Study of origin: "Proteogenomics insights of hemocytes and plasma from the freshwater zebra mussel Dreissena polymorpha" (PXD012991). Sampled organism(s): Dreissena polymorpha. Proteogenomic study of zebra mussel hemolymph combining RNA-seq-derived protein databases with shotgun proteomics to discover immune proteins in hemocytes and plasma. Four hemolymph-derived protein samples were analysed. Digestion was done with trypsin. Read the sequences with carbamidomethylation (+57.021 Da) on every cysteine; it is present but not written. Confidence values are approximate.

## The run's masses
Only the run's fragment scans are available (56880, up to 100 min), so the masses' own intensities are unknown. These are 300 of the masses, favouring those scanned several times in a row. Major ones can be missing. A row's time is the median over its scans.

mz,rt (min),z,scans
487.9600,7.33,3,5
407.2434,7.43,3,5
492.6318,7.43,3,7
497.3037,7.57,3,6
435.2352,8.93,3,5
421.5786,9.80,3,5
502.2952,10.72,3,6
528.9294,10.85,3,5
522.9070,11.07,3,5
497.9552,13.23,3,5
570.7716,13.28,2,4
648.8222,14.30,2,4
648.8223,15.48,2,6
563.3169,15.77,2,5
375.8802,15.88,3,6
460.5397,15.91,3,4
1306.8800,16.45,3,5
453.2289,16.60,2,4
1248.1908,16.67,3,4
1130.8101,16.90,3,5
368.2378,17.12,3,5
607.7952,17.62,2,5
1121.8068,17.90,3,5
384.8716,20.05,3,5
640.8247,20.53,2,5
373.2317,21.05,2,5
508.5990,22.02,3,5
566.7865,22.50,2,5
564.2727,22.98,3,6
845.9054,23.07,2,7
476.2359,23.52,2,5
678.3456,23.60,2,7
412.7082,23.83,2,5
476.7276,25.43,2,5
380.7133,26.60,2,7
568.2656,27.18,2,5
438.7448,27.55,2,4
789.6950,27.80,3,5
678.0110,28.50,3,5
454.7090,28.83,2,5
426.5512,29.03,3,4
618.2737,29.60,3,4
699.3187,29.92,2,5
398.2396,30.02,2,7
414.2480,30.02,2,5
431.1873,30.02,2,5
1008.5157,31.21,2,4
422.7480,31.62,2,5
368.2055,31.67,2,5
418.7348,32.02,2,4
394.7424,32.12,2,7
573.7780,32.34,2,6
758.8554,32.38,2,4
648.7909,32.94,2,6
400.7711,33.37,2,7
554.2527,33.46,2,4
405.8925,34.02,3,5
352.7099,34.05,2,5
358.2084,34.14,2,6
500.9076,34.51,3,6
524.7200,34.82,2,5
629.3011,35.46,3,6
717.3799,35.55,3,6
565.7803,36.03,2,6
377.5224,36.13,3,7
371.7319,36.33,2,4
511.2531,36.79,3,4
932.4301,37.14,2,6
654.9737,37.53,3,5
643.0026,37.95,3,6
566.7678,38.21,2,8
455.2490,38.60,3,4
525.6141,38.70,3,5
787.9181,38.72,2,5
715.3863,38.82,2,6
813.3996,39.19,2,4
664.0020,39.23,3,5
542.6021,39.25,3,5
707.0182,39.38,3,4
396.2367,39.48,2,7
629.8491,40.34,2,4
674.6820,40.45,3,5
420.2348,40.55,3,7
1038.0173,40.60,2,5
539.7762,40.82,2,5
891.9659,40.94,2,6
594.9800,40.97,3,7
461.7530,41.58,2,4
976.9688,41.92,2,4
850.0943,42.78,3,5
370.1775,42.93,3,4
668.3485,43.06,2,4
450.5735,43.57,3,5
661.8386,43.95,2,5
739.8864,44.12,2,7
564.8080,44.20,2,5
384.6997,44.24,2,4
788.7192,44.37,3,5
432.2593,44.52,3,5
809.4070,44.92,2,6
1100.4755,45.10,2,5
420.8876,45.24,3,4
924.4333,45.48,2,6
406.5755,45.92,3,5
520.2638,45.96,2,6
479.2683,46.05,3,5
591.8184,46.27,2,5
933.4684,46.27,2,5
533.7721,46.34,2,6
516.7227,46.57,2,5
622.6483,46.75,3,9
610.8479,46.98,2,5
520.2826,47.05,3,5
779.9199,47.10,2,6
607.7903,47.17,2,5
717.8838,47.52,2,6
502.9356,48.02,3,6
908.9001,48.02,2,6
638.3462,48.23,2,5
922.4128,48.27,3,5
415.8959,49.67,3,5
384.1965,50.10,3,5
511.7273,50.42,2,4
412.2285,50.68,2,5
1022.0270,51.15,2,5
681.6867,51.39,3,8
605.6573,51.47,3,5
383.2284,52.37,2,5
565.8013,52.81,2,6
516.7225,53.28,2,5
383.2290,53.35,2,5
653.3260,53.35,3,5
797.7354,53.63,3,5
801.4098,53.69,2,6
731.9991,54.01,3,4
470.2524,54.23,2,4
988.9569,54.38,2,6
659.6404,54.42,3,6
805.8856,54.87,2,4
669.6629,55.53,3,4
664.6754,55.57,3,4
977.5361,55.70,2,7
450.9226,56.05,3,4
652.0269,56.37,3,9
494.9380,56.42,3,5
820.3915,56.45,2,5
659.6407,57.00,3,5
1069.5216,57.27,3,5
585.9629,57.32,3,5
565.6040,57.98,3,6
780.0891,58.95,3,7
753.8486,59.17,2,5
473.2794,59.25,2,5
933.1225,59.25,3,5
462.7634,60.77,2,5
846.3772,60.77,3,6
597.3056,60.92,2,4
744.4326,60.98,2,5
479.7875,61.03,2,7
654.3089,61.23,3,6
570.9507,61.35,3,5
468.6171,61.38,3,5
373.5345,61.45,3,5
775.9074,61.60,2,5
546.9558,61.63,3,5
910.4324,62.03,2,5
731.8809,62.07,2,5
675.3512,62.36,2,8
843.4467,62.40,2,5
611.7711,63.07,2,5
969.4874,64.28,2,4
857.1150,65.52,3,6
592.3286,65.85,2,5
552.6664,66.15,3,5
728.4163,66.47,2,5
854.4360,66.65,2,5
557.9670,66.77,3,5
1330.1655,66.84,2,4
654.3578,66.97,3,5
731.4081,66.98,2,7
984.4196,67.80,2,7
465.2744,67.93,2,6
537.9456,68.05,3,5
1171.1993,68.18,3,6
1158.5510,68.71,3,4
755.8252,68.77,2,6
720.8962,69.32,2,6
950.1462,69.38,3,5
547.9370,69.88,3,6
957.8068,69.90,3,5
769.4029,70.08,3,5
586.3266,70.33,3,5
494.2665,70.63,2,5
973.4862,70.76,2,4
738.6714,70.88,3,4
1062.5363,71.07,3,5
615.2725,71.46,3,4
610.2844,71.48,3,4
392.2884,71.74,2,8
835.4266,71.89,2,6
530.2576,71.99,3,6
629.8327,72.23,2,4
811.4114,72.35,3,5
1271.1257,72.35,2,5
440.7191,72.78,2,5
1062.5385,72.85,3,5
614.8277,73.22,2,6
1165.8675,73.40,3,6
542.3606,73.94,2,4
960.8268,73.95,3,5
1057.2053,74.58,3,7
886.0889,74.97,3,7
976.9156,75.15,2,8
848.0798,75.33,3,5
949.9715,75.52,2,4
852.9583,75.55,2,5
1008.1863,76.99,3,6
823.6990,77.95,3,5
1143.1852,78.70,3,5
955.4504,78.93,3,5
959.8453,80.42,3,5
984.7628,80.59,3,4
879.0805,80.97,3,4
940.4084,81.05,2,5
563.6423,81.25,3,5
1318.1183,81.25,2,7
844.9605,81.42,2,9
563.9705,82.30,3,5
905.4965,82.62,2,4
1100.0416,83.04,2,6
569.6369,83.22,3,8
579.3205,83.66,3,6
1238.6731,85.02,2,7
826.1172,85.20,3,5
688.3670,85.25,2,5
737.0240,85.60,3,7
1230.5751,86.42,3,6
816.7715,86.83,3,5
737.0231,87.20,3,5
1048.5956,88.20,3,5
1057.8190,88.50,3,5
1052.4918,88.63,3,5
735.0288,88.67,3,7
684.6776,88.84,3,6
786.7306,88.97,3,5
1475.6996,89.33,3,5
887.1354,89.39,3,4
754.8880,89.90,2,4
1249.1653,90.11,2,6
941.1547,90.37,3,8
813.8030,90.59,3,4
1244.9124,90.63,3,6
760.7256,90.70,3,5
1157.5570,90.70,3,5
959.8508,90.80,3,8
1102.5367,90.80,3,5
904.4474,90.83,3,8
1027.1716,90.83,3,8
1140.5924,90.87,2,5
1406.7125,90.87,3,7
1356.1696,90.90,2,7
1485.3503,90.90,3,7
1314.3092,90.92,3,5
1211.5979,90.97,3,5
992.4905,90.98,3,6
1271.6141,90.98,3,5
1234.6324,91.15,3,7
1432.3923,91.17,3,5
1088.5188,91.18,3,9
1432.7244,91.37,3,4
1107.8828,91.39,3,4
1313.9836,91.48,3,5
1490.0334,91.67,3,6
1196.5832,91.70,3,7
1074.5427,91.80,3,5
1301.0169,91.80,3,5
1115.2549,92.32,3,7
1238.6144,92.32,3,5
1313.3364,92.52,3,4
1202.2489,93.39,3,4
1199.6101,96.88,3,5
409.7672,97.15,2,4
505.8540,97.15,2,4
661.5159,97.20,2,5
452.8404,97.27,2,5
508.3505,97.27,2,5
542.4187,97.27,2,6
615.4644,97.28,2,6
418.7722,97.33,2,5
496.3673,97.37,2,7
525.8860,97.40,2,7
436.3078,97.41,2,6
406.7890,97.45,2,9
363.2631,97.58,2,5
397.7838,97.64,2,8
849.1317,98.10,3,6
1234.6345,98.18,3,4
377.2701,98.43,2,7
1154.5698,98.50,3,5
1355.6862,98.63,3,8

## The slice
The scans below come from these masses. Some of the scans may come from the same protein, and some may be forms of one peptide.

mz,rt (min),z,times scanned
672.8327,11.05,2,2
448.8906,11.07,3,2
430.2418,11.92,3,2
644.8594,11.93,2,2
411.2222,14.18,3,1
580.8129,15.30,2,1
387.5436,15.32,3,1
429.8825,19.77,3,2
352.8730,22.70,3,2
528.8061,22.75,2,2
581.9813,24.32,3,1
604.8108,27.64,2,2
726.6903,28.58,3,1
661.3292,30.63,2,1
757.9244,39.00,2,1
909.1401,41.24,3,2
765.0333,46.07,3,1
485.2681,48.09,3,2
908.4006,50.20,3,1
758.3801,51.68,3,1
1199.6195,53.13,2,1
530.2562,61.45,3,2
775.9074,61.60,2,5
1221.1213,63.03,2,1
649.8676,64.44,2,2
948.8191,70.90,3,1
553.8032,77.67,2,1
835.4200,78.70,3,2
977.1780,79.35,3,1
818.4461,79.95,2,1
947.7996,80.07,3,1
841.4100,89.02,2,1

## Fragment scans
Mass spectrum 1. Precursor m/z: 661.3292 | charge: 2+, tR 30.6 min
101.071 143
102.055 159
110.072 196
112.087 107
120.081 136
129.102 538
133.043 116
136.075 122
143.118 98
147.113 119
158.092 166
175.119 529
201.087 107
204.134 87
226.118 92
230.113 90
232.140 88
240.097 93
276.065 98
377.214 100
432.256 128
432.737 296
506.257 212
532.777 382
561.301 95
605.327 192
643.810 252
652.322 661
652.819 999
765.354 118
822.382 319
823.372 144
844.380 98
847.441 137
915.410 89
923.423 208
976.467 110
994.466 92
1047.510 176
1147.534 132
Putative peptide: QEAEFRESIGR - 99%
Annotation: 101.071 (a1) | 102.055 (immonium E) | 112.087 (immonium R-NH3) | 120.081 (immonium F) | 158.092 (y1-NH3) | 175.119 (y1) | 201.087 (internal-EA) | 230.113 (a2) | 232.140 (y2) | 240.097 (b2-H2O) | 432.256 (y4) | 432.737 (y7²⁺) | 532.777 (y9²⁺) | 561.301 (y5) | 652.322 (precursor-H2O²⁺) | 652.819 (precursor-NH3²⁺) | 847.441 (y7-NH3) | 1047.510 (y9-NH3) | 1147.534 (b10)

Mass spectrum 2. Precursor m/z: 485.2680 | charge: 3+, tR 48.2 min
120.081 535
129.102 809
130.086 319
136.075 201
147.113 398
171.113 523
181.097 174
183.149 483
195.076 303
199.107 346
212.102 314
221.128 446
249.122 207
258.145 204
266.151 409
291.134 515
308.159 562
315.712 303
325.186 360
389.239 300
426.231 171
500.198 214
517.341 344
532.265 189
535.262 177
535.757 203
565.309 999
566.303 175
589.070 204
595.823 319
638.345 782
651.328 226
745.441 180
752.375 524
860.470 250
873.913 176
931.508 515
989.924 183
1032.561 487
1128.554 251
Putative peptide: NPLPTADDIKLEK - 99%
Annotation: 129.102 (y1-H2O) | 130.086 (y1-NH3) | 147.113 (y1) | 171.113 (internal-PT-CO) | 181.097 (internal-PT-H2O) | 195.076 (b2-NH3) | 199.107 (internal-PT) | 212.102 (b2) | 258.145 (y2-H2O) | 308.159 (b3-NH3) | 315.712 (y5²⁺) | 325.186 (b3) | 389.239 (y3) | 500.198 (internal-PTADD) | 565.309 (y10²⁺) | 745.441 (y6) | 860.470 (y7) | 931.508 (y8) | 1032.561 (y9)

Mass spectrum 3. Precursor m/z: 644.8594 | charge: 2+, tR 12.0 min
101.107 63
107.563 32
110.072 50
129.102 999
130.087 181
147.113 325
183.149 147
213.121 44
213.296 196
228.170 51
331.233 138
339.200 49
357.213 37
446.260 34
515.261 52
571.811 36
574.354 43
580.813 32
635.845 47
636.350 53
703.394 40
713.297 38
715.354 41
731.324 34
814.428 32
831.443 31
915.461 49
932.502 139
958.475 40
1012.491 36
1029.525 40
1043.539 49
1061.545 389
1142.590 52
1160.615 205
Putative peptide: KVETQEKDALK - 99%
Annotation: 101.107 (a1) | 129.102 (y1-H2O) | 130.087 (y1-NH3) | 147.113 (y1) | 228.170 (b2) | 331.233 (y3) | 339.200 (b3-H2O) | 357.213 (b3) | 446.260 (y4) | 515.261 (b9²⁺) | 571.811 (b10²⁺) | 574.354 (y5) | 580.813 (y10²⁺) | 635.845 (precursor-H2O²⁺) | 636.350 (precursor-NH3²⁺) | 703.394 (y6) | 715.354 (b6) | 814.428 (y7-NH3) | 831.443 (y7) | 915.461 (y8-NH3) | 932.502 (y8) | 958.475 (b8) | 1012.491 (b9-NH3) | 1029.525 (b9) | 1043.539 (y9-H2O) | 1061.545 (y9) | 1142.590 (b10) | 1160.615 (y10)

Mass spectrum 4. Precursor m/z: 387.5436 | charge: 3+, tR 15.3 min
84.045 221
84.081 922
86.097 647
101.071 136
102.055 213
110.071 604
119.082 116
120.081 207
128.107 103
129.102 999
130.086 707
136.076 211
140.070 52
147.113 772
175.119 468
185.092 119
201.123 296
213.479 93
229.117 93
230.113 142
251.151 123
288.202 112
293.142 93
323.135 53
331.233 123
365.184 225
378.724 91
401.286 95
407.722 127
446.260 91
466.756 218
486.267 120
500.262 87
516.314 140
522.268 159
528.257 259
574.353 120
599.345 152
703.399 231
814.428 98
Against scan 3, the neutral mass is about 128.10 Da lighter. Recurring here: that scan's y1, y3, y4, y5 and y6. Moved by the same mass: that scan's b3 to 229.117 (b2 here).
Putative peptide: VETQEKDALK - 99%
Annotation: 84.045 (immonium E-H2O) | 84.081 (immonium K-NH3) | 86.097 (immonium L/I) | 101.071 (immonium Q) | 102.055 (immonium E) | 129.102 (y1-H2O) | 130.086 (y1-NH3) | 147.113 (y1) | 201.123 (a2) | 229.117 (b2) | 331.233 (y3) | 407.722 (y7-NH3²⁺) | 446.260 (y4) | 466.756 (y8²⁺) | 522.268 (y9-H2O²⁺) | 574.353 (y5) | 703.399 (y6) | 814.428 (y7-NH3)

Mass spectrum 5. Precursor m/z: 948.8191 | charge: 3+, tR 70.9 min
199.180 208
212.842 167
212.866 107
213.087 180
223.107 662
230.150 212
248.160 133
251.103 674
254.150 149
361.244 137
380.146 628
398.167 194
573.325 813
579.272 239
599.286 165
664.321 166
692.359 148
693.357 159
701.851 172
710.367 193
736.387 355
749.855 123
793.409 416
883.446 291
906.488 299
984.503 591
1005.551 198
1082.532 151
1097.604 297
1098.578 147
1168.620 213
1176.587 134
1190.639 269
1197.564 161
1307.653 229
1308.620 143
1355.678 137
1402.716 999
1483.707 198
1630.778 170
Putative peptide: TKPPTLTEAKEDDFTAITFYPDLTK at M+2 - 90%
Annotation: 230.150 (b2) | 248.160 (y2) | 254.150 (b5-H2O²⁺) | 361.244 (y3) | 573.325 (y5) | 736.387 (y6) | 883.446 (y7) | 984.503 (y8) | 1168.620 (y10)

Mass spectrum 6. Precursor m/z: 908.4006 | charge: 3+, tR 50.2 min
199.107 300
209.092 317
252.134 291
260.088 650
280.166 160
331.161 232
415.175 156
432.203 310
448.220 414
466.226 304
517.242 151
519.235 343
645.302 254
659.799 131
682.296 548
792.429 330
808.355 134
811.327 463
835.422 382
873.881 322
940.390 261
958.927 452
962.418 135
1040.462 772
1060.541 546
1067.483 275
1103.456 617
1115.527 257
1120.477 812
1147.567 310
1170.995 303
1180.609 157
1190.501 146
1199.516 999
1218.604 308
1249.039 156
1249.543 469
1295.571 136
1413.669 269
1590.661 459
Putative peptide: EPVGTCYVARPSSTDYEEYSPCR - 90%
Annotation: 199.107 (a2) | 209.092 (b2-H2O) | 415.175 (y3-NH3) | 432.203 (y3) | 466.226 (b5-H2O) | 519.235 (y4) | 682.296 (y5) | 811.327 (y6) | 873.881 (y14²⁺) | 940.390 (y7) | 958.927 (y16²⁺) | 1040.462 (y17²⁺) | 1103.456 (y8) | 1115.527 (b10-H2O) | 1120.477 (y18²⁺) | 1170.995 (y19²⁺) | 1190.501 (y20-H2O²⁺) | 1199.516 (y20²⁺) | 1249.039 (y21²⁺) | 1590.661 (y13)

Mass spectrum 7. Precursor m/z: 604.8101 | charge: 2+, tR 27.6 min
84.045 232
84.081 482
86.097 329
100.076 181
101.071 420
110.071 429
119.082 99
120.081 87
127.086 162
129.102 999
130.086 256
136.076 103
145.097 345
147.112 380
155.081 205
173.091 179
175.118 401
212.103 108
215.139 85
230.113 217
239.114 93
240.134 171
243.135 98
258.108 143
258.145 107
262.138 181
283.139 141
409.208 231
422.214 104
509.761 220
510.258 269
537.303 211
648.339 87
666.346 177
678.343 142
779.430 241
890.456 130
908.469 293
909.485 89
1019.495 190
Putative peptide: ATQELEKFDK - 99%
Annotation: 84.045 (immonium E-H2O) | 84.081 (immonium K-NH3) | 86.097 (immonium L/I) | 101.071 (immonium Q) | 120.081 (immonium F) | 129.102 (y1-H2O) | 130.086 (y1-NH3) | 145.097 (a2) | 147.112 (y1) | 155.081 (b2-H2O) | 173.091 (b2) | 212.103 (internal-TQ-H2O) | 215.139 (internal-EL-CO) | 230.113 (internal-TQ) | 240.134 (internal-EK-H2O) | 243.135 (internal-EL) | 258.108 (internal-QE) | 258.145 (internal-EK) | 262.138 (y2) | 283.139 (b3-H2O) | 409.208 (y3) | 509.761 (y8-H2O²⁺) | 510.258 (y8-NH3²⁺) | 537.303 (y4) | 648.339 (y5-H2O) | 666.346 (y5) | 779.430 (y6) | 890.456 (y7-H2O) | 908.469 (y7) | 1019.495 (y8-NH3)

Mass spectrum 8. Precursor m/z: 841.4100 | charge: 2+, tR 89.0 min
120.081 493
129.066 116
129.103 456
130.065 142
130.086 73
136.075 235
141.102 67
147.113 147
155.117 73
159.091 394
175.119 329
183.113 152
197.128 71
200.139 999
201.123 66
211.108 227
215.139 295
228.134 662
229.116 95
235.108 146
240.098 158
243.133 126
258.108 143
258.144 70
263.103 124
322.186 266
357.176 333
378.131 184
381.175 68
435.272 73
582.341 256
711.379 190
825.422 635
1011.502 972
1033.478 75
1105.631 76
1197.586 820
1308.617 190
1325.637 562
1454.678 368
Putative peptide: NLEQWWNEFIFR - 99%
Annotation: 120.081 (immonium F) | 159.091 (immonium W) | 175.119 (y1) | 200.139 (a2) | 211.108 (b2-NH3) | 215.139 (internal-LE-CO) | 228.134 (b2) | 240.098 (internal-EQ-H2O) | 243.133 (internal-LE) | 258.108 (internal-EQ) | 322.186 (y2) | 357.176 (b3) | 435.272 (y3) | 582.341 (y4) | 711.379 (y5) | 825.422 (y6) | 1011.502 (y7) | 1197.586 (y8) | 1308.617 (y9-NH3) | 1325.637 (y9) | 1454.678 (y10)

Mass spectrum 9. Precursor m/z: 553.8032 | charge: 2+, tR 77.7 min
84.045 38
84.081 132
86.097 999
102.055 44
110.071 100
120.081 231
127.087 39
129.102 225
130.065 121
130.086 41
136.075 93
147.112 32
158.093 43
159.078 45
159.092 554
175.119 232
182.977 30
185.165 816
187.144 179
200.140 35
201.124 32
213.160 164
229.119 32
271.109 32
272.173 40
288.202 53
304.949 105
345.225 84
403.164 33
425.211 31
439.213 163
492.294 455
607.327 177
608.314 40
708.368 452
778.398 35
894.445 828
Putative peptide: LVWTDFGLR - 99%
Annotation: 86.097 (immonium L/I) | 120.081 (immonium F) | 158.093 (y1-NH3) | 159.092 (immonium W) | 175.119 (y1) | 185.165 (a2) | 213.160 (b2) | 288.202 (y2) | 345.225 (y3) | 403.164 (internal-WTD) | 439.213 (y7-NH3²⁺) | 492.294 (y4) | 708.368 (y6) | 894.445 (y7)

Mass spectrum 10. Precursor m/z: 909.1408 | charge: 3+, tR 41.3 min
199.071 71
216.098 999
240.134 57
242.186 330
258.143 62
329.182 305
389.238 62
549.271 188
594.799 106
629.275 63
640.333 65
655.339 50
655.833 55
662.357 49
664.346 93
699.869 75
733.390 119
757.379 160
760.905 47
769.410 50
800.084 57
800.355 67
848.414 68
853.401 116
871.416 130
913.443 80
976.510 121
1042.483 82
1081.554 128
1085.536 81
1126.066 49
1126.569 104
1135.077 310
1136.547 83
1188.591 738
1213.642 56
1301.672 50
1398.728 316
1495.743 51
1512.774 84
Putative peptide: SQLKPTATEEKNPLPDKDAICLEK - 99%
Annotation: 199.071 (b2-NH3) | 216.098 (b2) | 242.186 (internal-LK) | 258.143 (y2-H2O) | 329.182 (b3) | 389.238 (y3) | 549.271 (y4) | 594.799 (y10²⁺) | 629.275 (internal-PTATEE) | 640.333 (internal-PDKDAI) | 655.339 (b12-H2O²⁺) | 655.833 (b12-NH3²⁺) | 662.357 (y5) | 664.346 (b12²⁺) | 699.869 (y12²⁺) | 733.390 (y6) | 760.905 (b14-NH3²⁺) | 769.410 (b14²⁺) | 848.414 (y7) | 976.510 (y8) | 1085.536 (b10) | 1126.066 (y20-H2O²⁺) | 1126.569 (y20-NH3²⁺) | 1135.077 (y20²⁺) | 1188.591 (y10) | 1213.642 (b11) | 1301.672 (y11) | 1398.728 (y12) | 1495.743 (y13-NH3) | 1512.774 (y13)

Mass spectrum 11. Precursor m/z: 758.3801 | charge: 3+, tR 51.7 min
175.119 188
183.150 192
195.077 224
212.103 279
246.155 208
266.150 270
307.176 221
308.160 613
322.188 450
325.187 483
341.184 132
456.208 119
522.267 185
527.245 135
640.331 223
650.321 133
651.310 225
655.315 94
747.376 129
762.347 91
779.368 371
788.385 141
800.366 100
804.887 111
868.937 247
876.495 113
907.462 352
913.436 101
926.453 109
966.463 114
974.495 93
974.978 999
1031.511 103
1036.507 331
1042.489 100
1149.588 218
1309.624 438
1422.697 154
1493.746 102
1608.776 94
Putative peptide: NPLPDKDAICLEKQEAEFR - 99%
Annotation: 175.119 (y1) | 195.077 (b2-NH3) | 212.103 (b2) | 307.176 (b3-H2O) | 308.160 (b3-NH3) | 322.188 (y2) | 325.187 (b3) | 341.184 (internal-PDK) | 456.208 (internal-PDKD) | 522.267 (y4) | 527.245 (internal-PDKDA) | 640.331 (internal-PDKDAI) | 650.321 (y16³⁺) | 651.310 (y5) | 655.315 (y10²⁺) | 747.376 (y12²⁺) | 762.347 (y6-NH3) | 779.368 (y6) | 804.887 (y13²⁺) | 868.937 (y14²⁺) | 907.462 (y7) | 926.453 (y15²⁺) | 966.463 (y16-NH3²⁺) | 974.978 (y16²⁺) | 1031.511 (y17²⁺) | 1036.507 (y8) | 1149.588 (y9) | 1309.624 (y10) | 1422.697 (y11) | 1493.746 (y12) | 1608.776 (y13)

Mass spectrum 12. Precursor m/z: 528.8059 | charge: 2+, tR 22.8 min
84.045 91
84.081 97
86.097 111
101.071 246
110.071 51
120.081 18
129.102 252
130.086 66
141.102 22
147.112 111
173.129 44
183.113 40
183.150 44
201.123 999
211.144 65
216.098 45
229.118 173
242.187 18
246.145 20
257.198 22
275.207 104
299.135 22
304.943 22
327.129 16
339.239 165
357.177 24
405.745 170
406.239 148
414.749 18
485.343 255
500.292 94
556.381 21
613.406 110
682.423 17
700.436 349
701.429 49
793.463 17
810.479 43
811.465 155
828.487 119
Putative peptide: DIQSGAPLKK - 99%
Annotation: 84.045 (immonium Q-NH3) | 84.081 (immonium K-NH3) | 86.097 (immonium L/I) | 101.071 (immonium Q) | 129.102 (y1-H2O) | 130.086 (y1-NH3) | 147.112 (y1) | 183.150 (internal-PL-CO) | 201.123 (a2) | 211.144 (internal-PL) | 216.098 (internal-QS) | 229.118 (b2) | 242.187 (internal-LK) | 257.198 (y2-H2O) | 275.207 (y2) | 339.239 (internal-PLK) | 357.177 (b3) | 405.745 (y8-H2O²⁺) | 406.239 (y8-NH3²⁺) | 414.749 (y8²⁺) | 485.343 (y4) | 556.381 (y5) | 613.406 (y6) | 682.423 (y7-H2O) | 700.436 (y7) | 810.479 (y8-H2O) | 811.465 (y8-NH3) | 828.487 (y8)

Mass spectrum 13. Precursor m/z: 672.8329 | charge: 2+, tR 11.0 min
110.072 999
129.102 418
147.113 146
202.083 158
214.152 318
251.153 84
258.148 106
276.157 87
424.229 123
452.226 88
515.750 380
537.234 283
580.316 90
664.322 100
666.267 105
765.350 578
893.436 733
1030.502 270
Putative peptide: NSLHKVETCEK - 99%
Annotation: 110.072 (immonium H) | 129.102 (y1-H2O) | 147.113 (y1) | 202.083 (b2) | 251.153 (internal-LH) | 258.148 (y2-H2O) | 276.157 (y2) | 424.229 (a4) | 452.226 (b4) | 515.750 (y8²⁺) | 537.234 (y4) | 580.316 (b5) | 664.322 (precursor-NH3²⁺) | 666.267 (y5) | 765.350 (y6) | 893.436 (y7) | 1030.502 (y8)

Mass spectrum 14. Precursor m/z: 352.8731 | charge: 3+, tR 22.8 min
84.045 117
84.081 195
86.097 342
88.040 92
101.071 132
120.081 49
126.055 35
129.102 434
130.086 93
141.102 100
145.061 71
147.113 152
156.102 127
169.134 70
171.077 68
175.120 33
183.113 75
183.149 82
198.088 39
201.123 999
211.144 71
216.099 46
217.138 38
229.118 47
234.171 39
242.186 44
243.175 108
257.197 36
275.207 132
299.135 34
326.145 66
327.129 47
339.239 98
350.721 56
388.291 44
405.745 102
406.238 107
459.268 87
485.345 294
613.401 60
Same neutral mass as scan 12, in a different charge state and at about the same time. The peaks in common include that scan's b2, y1, y2, y4 and y6.
Putative peptide: DIQSGAPLKK - 99%
Annotation: 84.045 (immonium Q-NH3) | 84.081 (immonium K-NH3) | 86.097 (immonium L/I) | 88.040 (a1) | 101.071 (immonium Q) | 129.102 (y1-H2O) | 130.086 (y1-NH3) | 145.061 (internal-SG) | 147.113 (y1) | 183.149 (internal-PL-CO) | 198.088 (internal-QS-H2O) | 201.123 (a2) | 211.144 (internal-PL) | 216.099 (internal-QS) | 229.118 (b2) | 242.186 (internal-LK) | 243.175 (y4²⁺) | 257.197 (y2-H2O) | 275.207 (y2) | 339.239 (internal-PLK) | 350.721 (y7²⁺) | 388.291 (y3) | 405.745 (y8-H2O²⁺) | 406.238 (y8-NH3²⁺) | 485.345 (y4) | 613.401 (y6)

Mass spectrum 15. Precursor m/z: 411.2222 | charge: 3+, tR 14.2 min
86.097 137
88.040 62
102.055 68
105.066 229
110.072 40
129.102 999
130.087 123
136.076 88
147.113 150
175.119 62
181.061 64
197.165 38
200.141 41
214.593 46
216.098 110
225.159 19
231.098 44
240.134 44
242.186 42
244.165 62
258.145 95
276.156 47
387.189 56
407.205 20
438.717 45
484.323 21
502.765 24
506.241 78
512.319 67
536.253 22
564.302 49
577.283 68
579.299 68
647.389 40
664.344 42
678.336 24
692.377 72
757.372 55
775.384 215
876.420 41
Putative peptide: SQLKPTATEEK - 99%
Annotation: 86.097 (immonium L/I) | 102.055 (immonium E) | 129.102 (y1-H2O) | 130.087 (y1-NH3) | 147.113 (y1) | 216.098 (b2) | 258.145 (y2-H2O) | 276.156 (y2) | 387.189 (y3-H2O) | 506.241 (y4) | 564.302 (y10-NH3²⁺) | 577.283 (y5) | 678.336 (y6) | 757.372 (y7-H2O) | 775.384 (y7)

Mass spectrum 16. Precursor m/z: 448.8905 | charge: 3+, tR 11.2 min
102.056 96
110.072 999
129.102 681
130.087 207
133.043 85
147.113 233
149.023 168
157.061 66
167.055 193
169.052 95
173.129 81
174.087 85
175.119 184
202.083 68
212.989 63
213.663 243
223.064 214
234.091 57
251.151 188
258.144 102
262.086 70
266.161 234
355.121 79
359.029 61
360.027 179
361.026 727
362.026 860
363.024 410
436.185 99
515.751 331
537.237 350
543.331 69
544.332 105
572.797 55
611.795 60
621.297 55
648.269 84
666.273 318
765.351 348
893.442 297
The same neutral mass as scan 13, in a different charge state and at about the same time. Recurring here: that scan's b2, y1, y4, y5, y6, y7 and y8²⁺.
Putative peptide: NSLHKVETCEK - 99%
Annotation: 102.056 (immonium E) | 110.072 (immonium H) | 129.102 (y1-H2O) | 130.087 (y1-NH3) | 133.043 (immonium C(cam)) | 147.113 (y1) | 174.087 (a2) | 202.083 (b2) | 258.144 (y2-H2O) | 436.185 (y3) | 515.751 (y8²⁺) | 537.237 (y4) | 648.269 (y5-H2O) | 666.273 (y5) | 765.351 (y6) | 893.442 (y7)

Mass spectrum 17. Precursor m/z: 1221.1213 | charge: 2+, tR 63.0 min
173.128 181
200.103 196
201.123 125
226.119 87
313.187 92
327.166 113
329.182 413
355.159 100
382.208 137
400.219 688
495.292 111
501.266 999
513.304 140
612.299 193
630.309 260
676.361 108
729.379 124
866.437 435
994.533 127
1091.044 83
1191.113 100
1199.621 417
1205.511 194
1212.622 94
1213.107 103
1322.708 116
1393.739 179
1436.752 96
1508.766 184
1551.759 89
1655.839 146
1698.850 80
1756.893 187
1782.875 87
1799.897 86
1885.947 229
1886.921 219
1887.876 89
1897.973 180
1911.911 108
Putative peptide: unassigned

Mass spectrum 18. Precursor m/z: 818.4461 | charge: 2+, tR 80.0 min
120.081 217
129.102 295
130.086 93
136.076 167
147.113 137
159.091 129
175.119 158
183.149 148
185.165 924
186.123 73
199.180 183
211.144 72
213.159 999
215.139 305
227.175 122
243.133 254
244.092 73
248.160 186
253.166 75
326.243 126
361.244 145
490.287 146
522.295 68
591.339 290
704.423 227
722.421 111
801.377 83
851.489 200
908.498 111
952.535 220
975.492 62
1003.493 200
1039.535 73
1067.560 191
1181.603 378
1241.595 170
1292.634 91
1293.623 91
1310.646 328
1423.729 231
Putative peptide: VLLENDTFLTELTK - 99%
Annotation: 120.081 (immonium F) | 129.102 (y1-H2O) | 130.086 (y1-NH3) | 147.113 (y1) | 185.165 (a2) | 199.180 (internal-LL-CO) | 213.159 (b2) | 215.139 (internal-LT) | 227.175 (internal-LL) | 243.133 (internal-LE) | 244.092 (internal-EN) | 248.160 (y2) | 326.243 (b3) | 361.244 (y3) | 490.287 (y4) | 591.339 (y5) | 704.423 (y6) | 851.489 (y7) | 952.535 (y8) | 1067.560 (y9) | 1181.603 (y10) | 1292.634 (y11-H2O) | 1293.623 (y11-NH3) | 1310.646 (y11) | 1423.729 (y12)

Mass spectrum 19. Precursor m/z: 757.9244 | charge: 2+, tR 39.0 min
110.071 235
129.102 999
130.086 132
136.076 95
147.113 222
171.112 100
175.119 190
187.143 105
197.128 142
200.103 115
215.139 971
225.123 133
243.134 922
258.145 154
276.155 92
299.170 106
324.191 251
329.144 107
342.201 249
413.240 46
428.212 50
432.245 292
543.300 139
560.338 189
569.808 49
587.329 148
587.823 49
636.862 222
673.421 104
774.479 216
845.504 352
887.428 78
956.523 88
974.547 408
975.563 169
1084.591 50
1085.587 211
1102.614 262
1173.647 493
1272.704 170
Putative peptide: EIVAQEATLKGVEK - 99%
Annotation: 129.102 (y1-H2O) | 130.086 (y1-NH3) | 147.113 (y1) | 171.112 (internal-VA) | 200.103 (internal-AQ) | 215.139 (a2) | 225.123 (b2-H2O) | 243.134 (b2) | 258.145 (y2-H2O) | 276.155 (y2) | 299.170 (internal-VAQ) | 324.191 (b3-H2O) | 329.144 (internal-AQE) | 342.201 (b3) | 413.240 (b4) | 428.212 (internal-VAQE) | 432.245 (y4) | 543.300 (y10-NH3²⁺) | 560.338 (y5) | 587.329 (y11²⁺) | 636.862 (y12²⁺) | 673.421 (y6) | 774.479 (y7) | 845.504 (y8) | 956.523 (y9-H2O) | 974.547 (y9) | 1084.591 (y10-H2O) | 1085.587 (y10-NH3) | 1102.614 (y10) | 1173.647 (y11) | 1272.704 (y12)

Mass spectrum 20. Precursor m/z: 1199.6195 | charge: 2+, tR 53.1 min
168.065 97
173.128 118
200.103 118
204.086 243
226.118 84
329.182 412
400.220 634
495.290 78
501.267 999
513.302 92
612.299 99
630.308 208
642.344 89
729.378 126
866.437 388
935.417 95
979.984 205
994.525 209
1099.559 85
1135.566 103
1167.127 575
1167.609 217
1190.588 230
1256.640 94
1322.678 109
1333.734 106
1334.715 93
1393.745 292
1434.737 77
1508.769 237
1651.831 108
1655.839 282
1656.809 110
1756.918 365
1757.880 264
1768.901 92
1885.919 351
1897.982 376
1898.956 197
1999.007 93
Putative peptide: TVQAIETFDASQLKHVEPQEK - 99%
Annotation: 173.128 (a2) | 200.103 (internal-QA) | 226.118 (internal-PQ) | 329.182 (b3) | 400.220 (b4) | 495.290 (b5-H2O) | 501.267 (y4) | 513.302 (b5) | 612.299 (y5-H2O) | 630.308 (y5) | 642.344 (b6) | 729.378 (y6) | 866.437 (y7) | 994.525 (y8) | 1099.559 (y19²⁺) | 1393.745 (y12) | 1508.769 (y13) | 1651.831 (b15-H2O) | 1655.839 (y14) | 1768.901 (b16) | 1885.919 (y16) | 1897.982 (b17) | 1999.007 (y17)

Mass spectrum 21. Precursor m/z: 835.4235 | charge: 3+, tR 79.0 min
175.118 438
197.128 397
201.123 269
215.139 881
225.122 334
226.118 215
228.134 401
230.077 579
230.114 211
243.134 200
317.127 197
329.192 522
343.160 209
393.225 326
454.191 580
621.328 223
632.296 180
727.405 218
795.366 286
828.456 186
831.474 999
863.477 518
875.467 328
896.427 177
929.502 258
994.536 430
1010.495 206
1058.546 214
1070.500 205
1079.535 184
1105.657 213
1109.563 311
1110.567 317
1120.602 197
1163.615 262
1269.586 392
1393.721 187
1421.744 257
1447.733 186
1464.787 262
Putative peptide: ILFQVHDEPLLEFQYDDNLR - 50%
Annotation: 175.118 (y1) | 632.296 (y5) | 795.366 (y6) | 1070.500 (y8) | 1079.535 (b9)

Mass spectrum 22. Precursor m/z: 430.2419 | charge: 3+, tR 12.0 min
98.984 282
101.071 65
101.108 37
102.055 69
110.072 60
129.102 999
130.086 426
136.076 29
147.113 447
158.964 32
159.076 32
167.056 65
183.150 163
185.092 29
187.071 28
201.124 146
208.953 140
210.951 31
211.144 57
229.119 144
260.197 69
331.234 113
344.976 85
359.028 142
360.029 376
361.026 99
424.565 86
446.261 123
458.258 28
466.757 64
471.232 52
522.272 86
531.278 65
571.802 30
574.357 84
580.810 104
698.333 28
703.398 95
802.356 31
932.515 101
Same neutral mass as scan 3, in a different charge state and at about the same time. Recurring here: that scan's b10²⁺, y1, y3, y4, y5, y6, y8 and y10²⁺.
Putative peptide: KVETQEKDALK - 99%
Annotation: 101.071 (immonium Q) | 101.108 (a1) | 102.055 (immonium E) | 129.102 (y1-H2O) | 130.086 (y1-NH3) | 147.113 (y1) | 159.076 (internal-DA-CO) | 187.071 (internal-DA) | 201.124 (internal-VE-CO) | 211.144 (b2-NH3) | 229.119 (internal-VE) | 260.197 (y2) | 331.234 (y3) | 424.565 (precursor-NH3³⁺) | 446.261 (y4) | 458.258 (b4) | 466.757 (y8²⁺) | 471.232 (b8-NH3²⁺) | 522.272 (y9-H2O²⁺) | 531.278 (y9²⁺) | 571.802 (b10²⁺) | 574.357 (y5) | 580.810 (y10²⁺) | 698.333 (b6-NH3) | 703.398 (y6) | 932.515 (y8)

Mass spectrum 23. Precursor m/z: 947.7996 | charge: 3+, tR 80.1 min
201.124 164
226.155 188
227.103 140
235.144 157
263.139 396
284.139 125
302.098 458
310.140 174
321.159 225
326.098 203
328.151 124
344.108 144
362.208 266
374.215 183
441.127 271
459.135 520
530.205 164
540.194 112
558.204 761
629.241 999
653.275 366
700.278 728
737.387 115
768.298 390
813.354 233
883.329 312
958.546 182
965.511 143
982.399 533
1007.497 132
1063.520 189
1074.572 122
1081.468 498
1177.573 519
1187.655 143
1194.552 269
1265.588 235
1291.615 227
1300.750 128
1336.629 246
Putative peptide: VYVVYGDASGIPETVNPDLDNLESFK - 40%
Annotation: 235.144 (a2) | 263.139 (b2) | 362.208 (b3) | 737.387 (y6) | 965.511 (y8) | 1177.573 (y10) | 1291.615 (y11)

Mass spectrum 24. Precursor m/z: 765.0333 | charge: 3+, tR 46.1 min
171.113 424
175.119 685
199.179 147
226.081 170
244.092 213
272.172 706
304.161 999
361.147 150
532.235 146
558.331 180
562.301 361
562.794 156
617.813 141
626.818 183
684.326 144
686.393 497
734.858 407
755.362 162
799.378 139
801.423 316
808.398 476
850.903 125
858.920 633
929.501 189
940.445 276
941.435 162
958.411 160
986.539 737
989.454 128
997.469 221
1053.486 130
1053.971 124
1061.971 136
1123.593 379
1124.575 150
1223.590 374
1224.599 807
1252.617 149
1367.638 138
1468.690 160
Putative peptide: GLENYTFTDEHGKDQGLNVR - 99%
Annotation: 171.113 (b2) | 175.119 (y1) | 226.081 (internal-EN-H2O) | 244.092 (internal-EN) | 558.331 (y5) | 562.301 (y10²⁺) | 617.813 (y11-H2O²⁺) | 626.818 (y11²⁺) | 684.326 (y12²⁺) | 686.393 (y6) | 734.858 (y13²⁺) | 799.378 (y14-H2O²⁺) | 801.423 (y7) | 808.398 (y14²⁺) | 858.920 (y15²⁺) | 929.501 (y8) | 940.445 (y16²⁺) | 986.539 (y9) | 997.469 (y17²⁺) | 1053.486 (y18-NH3²⁺) | 1123.593 (y10) | 1252.617 (y11) | 1468.690 (y13)

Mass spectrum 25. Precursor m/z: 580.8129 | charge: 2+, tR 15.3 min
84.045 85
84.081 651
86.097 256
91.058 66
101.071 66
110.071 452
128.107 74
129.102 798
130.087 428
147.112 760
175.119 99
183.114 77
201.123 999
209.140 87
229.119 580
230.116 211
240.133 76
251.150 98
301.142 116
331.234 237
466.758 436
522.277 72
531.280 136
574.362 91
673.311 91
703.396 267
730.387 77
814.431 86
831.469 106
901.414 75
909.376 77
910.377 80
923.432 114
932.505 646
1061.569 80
The same neutral mass as scan 4, at another charge and at about the same time. Recurring here: that scan's b2, y1, y3, y5, y6 and y8²⁺.
Putative peptide: VETQEKDALK - 99%
Annotation: 84.045 (immonium E-H2O) | 84.081 (immonium K-NH3) | 86.097 (immonium L/I) | 101.071 (immonium Q) | 129.102 (y1-H2O) | 130.087 (y1-NH3) | 147.112 (y1) | 201.123 (a2) | 229.119 (b2) | 230.116 (internal-TQ) | 331.234 (y3) | 466.758 (y8²⁺) | 522.277 (y9-H2O²⁺) | 531.280 (y9²⁺) | 574.362 (y5) | 703.396 (y6) | 814.431 (y7-NH3) | 831.469 (y7) | 901.414 (b8) | 932.505 (y8)

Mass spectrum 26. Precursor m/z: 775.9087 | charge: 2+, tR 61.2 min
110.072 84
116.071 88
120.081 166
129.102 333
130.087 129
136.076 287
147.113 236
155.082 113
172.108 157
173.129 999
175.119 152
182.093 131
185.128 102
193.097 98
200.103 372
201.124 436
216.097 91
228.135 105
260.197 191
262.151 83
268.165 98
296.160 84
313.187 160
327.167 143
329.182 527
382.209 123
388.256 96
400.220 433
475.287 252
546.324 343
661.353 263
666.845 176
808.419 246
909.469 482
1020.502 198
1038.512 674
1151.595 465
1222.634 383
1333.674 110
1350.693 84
Relative to scan 20, the neutral mass is about 847.42 Da lighter. Recurring here: that scan's b3 and b4. Moved by the same mass: that scan's y12 to 546.324 (y5 here), y13 to 661.353 (y6 here), y14 to 808.419 (y7 here), y16 to 1038.512 (y9 here), y17 to 1151.595 (y10 here).
Putative peptide: TVQAIETFDASQLK - 99%
Annotation: 120.081 (immonium F) | 129.102 (y1-H2O) | 130.087 (y1-NH3) | 147.113 (y1) | 172.108 (internal-QA-CO) | 173.129 (a2) | 185.128 (internal-AI) | 200.103 (internal-QA) | 201.124 (b2) | 216.097 (internal-SQ) | 228.135 (internal-VQ) | 260.197 (y2) | 313.187 (internal-QAI) | 329.182 (b3) | 382.209 (b4-H2O) | 388.256 (y3) | 400.220 (b4) | 475.287 (y4) | 546.324 (y5) | 661.353 (y6) | 666.845 (y12-H2O²⁺) | 808.419 (y7) | 909.469 (y8) | 1020.502 (y9-H2O) | 1038.512 (y9) | 1151.595 (y10) | 1222.634 (y11) | 1333.674 (y12-NH3) | 1350.693 (y12)

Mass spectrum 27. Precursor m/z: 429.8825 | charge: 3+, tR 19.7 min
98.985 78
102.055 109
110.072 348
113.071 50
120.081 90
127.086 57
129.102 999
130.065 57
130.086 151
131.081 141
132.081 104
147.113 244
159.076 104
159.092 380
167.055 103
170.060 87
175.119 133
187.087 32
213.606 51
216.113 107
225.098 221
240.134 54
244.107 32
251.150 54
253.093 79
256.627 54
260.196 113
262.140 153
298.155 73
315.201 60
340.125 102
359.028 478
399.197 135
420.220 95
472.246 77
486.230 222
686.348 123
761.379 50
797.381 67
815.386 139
Putative peptide: TGWKESISHDK - 99%
Annotation: 102.055 (immonium E) | 110.072 (immonium H) | 129.102 (y1-H2O) | 130.086 (y1-NH3) | 131.081 (a2) | 147.113 (y1) | 159.076 (b2) | 159.092 (immonium W) | 262.140 (y2) | 340.125 (internal-SHD) | 399.197 (y3) | 472.246 (y8²⁺) | 486.230 (y4) | 686.348 (y6) | 797.381 (y7-H2O) | 815.386 (y7)

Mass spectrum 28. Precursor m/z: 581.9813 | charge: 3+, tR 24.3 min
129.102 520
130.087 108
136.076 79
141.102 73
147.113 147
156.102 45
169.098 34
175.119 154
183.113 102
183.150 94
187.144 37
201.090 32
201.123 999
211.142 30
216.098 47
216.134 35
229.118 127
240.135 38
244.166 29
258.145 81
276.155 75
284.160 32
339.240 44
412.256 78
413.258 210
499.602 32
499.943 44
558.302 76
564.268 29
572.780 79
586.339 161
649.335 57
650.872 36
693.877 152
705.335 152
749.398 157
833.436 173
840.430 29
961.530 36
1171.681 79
Putative peptide: DIQSGAPLKKAETQEK at M+1 - 98%
Annotation: 129.102 (y1-H2O) | 130.087 (y1-NH3) | 141.102 (internal-AP-CO) | 147.113 (y1) | 169.098 (internal-AP) | 183.150 (internal-PL-CO) | 201.123 (a2) | 211.142 (internal-PL) | 216.098 (internal-QS) | 229.118 (b2) | 258.145 (y2-H2O) | 276.155 (y2) | 339.240 (internal-PLK) | 586.339 (y10²⁺) | 693.877 (y13²⁺) | 705.335 (y6) | 749.398 (y14-NH3²⁺) | 833.436 (y7) | 961.530 (y8)

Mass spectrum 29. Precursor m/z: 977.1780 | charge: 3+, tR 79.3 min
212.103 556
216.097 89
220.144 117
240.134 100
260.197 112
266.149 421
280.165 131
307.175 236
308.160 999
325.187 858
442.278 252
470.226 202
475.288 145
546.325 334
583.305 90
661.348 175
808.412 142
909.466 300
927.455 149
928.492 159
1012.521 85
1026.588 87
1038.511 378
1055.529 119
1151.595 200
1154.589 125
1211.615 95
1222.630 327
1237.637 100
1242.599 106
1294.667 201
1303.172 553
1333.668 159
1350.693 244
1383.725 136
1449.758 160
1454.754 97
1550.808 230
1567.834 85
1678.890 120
Compared with scan 26, this peptide measures about 1378.71 Da heavier. The peaks in common include that scan's y5, y6, y7, y8, y9, y10, y11 and y12.
Putative peptide: NPLPSIGDISQEKTVQAIETFDASQLK - 99%
Annotation: 212.103 (b2) | 216.097 (internal-SQ) | 260.197 (y2) | 307.175 (b3-H2O) | 308.160 (b3-NH3) | 325.187 (b3) | 470.226 (internal-PSIGD) | 475.288 (y4) | 546.325 (y5) | 583.305 (internal-PSIGDI) | 661.348 (y6) | 808.412 (y7) | 909.466 (y8) | 1038.511 (y9) | 1151.595 (y10) | 1154.589 (y21²⁺) | 1222.630 (y11) | 1294.667 (y24-NH3²⁺) | 1303.172 (y24²⁺) | 1333.668 (y12-NH3) | 1350.693 (y12) | 1449.758 (y13) | 1550.808 (y14) | 1678.890 (y15)

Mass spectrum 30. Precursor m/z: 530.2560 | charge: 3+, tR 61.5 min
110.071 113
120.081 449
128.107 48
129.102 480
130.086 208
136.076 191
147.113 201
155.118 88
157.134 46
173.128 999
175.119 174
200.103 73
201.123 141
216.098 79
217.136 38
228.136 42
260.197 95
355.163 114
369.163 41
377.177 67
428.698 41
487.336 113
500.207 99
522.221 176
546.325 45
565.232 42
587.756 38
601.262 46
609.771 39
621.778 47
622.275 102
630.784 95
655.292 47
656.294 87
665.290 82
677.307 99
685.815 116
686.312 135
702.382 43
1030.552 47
Putative peptide: TVQAIETFDASQLK with a calcium ion in place of two protons (+37.947 Da) (unlocalised) - 40%
Annotation: 120.081 (immonium F) | 129.102 (y1-H2O) | 130.086 (y1-NH3) | 147.113 (y1) | 173.128 (a2) | 200.103 (internal-QA) | 201.123 (b2) | 216.098 (internal-SQ) | 228.136 (internal-VQ) | 260.197 (y2) | 546.325 (y5) | 621.778 (y11-H2O²⁺) | 622.275 (y11-NH3²⁺) | 630.784 (y11²⁺) | 685.815 (y12-H2O²⁺) | 686.312 (y12-NH3²⁺)

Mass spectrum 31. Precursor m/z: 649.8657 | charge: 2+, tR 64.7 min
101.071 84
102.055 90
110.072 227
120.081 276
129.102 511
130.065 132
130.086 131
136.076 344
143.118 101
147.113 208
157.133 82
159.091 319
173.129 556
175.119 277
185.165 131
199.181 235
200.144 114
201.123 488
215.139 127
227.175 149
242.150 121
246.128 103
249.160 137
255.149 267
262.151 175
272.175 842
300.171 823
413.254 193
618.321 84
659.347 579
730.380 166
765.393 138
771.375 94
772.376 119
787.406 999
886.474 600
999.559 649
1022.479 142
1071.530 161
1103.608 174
Putative peptide: WLLVGAPSAQTR - 99%
Annotation: 101.071 (immonium Q) | 159.091 (immonium W) | 175.119 (y1) | 199.181 (internal-LL-CO) | 227.175 (internal-LL) | 272.175 (a2) | 300.171 (b2) | 413.254 (b3) | 659.347 (y6) | 730.380 (y7) | 787.406 (y8) | 886.474 (y9) | 999.559 (y10)

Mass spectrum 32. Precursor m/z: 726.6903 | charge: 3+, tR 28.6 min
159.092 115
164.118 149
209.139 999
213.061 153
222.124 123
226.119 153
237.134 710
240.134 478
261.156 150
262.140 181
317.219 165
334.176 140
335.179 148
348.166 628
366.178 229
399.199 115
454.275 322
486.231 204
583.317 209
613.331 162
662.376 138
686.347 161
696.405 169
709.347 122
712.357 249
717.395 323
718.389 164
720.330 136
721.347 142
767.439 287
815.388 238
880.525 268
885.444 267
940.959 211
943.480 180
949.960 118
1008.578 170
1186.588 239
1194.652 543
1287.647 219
Against scan 27, the neutral mass is about 890.42 Da heavier. The peaks in common include that scan's y2, y3, y4, y6 and y7.
Putative peptide: HVEPQEK[+43.0058]TGWKESISHDK - 90%
Annotation: 159.092 (immonium W) | 209.139 (a2) | 226.119 (internal-PQ) | 237.134 (b2) | 262.140 (y2) | 348.166 (b3-H2O) | 366.178 (b3) | 399.199 (y3) | 486.231 (y4) | 686.347 (y6) | 720.330 (b6) | 815.388 (y7) | 943.480 (y8) | 949.960 (b16-H2O²⁺) | 1186.588 (y10)

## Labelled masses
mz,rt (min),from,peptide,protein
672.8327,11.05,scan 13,NSLHKVETCEK,Thymosin beta (A0A9D4KH13)
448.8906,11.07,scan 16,NSLHKVETCEK,Thymosin beta (A0A9D4KH13)
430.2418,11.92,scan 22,KVETQEKDALK,Thymosin beta (A0A9D4KH13)
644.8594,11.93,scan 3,KVETQEKDALK,Thymosin beta (A0A9D4KH13)
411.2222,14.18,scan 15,SQLKPTATEEK,Thymosin beta (A0A9D4KH13)
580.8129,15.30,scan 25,VETQEKDALK,Thymosin beta (A0A9D4KH13)
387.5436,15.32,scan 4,VETQEKDALK,Thymosin beta (A0A9D4KH13)
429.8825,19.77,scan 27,TGWKESISHDK,Thymosin beta (A0A9D4KH13)
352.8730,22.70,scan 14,DIQSGAPLKK,Thymosin beta (A0A9D4KH13)
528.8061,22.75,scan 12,DIQSGAPLKK,Thymosin beta (A0A9D4KH13)
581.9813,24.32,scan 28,DIQSGAPLKKAETQEK at M+1,Thymosin beta (A0A9D4KH13)
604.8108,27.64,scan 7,ATQELEKFDK,Thymosin beta (A0A9D4KH13)
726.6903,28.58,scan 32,HVEPQEK[+43.0058]TGWKESISHDK,Thymosin beta (A0A9D4KH13)
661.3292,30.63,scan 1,QEAEFRESIGR,Thymosin beta (A0A9D4KH13)
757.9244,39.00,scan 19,EIVAQEATLKGVEK,Thymosin beta (A0A9D4KH13)
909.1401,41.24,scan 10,SQLKPTATEEKNPLPDKDAICLEK,Thymosin beta (A0A9D4KH13)
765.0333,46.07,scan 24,GLENYTFTDEHGKDQGLNVR,ENTH domain-containing protein (A0A9D4EZY4)
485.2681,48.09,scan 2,NPLPTADDIKLEK,Thymosin beta (A0A9D4KH13)
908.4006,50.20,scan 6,EPVGTCYVARPSSTDYEEYSPCR,Uncharacterized protein (A0A9D3Y6N1)
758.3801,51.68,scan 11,NPLPDKDAICLEKQEAEFR,Thymosin beta (A0A9D4KH13)
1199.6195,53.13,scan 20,TVQAIETFDASQLKHVEPQEK,Thymosin beta (A0A9D4KH13)
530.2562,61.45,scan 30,"TVQAIETFDASQLK and a calcium ion in place of two protons (+37.947 Da), position not fixed by the fragments (only a guess)","Thymosin beta (A0A9D4KH13), if the peptide is right"
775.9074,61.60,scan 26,TVQAIETFDASQLK,Thymosin beta (A0A9D4KH13)
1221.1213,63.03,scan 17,unknown,-
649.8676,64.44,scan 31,WLLVGAPSAQTR,Uncharacterized protein (A0A9D3Y6N1)
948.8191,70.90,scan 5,TKPPTLTEAKEDDFTAITFYPDLTK at M+2,DNA topoisomerase 2 (A0A9D4IBP9)
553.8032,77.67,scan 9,LVWTDFGLR,Mannosyl-oligosaccharide glucosidase (A0A9D4EWX5)
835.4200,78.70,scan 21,ILFQVHDEPLLEFQYDDNLR (uncertain),"DNA topoisomerase 2 (A0A9D4IBP9), if the peptide is right"
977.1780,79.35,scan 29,NPLPSIGDISQEKTVQAIETFDASQLK,Thymosin beta (A0A9D4KH13)
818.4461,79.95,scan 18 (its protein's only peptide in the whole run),VLLENDTFLTELTK,Signal recognition particle 14 kDa protein (A0A9D4KS39) (rests on one peptide)
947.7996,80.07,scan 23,VYVVYGDASGIPETVNPDLDNLESFK (only a guess),-
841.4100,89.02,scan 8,NLEQWWNEFIFR,EF-hand domain-containing protein (A0A9D3YSH6)

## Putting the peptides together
- Scans 1, 2, 3, 4, 7, 10, 11, 12, 13, 14, 15, 16, 19, 20, 22, 25, 26, 27, 28, 29 and 32: 17 peptides of Thymosin beta (DPMN_113171, A0A9D4KH13). These scans cover residues 14-119, 127-151 and 155-178 of its 182 residues. Scan 30 may belong here too.
- Scans 6 and 31: 2 peptides of Uncharacterized protein (DPMN_194590, A0A9D3Y6N1). These scans cover residues 86-97 and 178-200 of its 223 residues.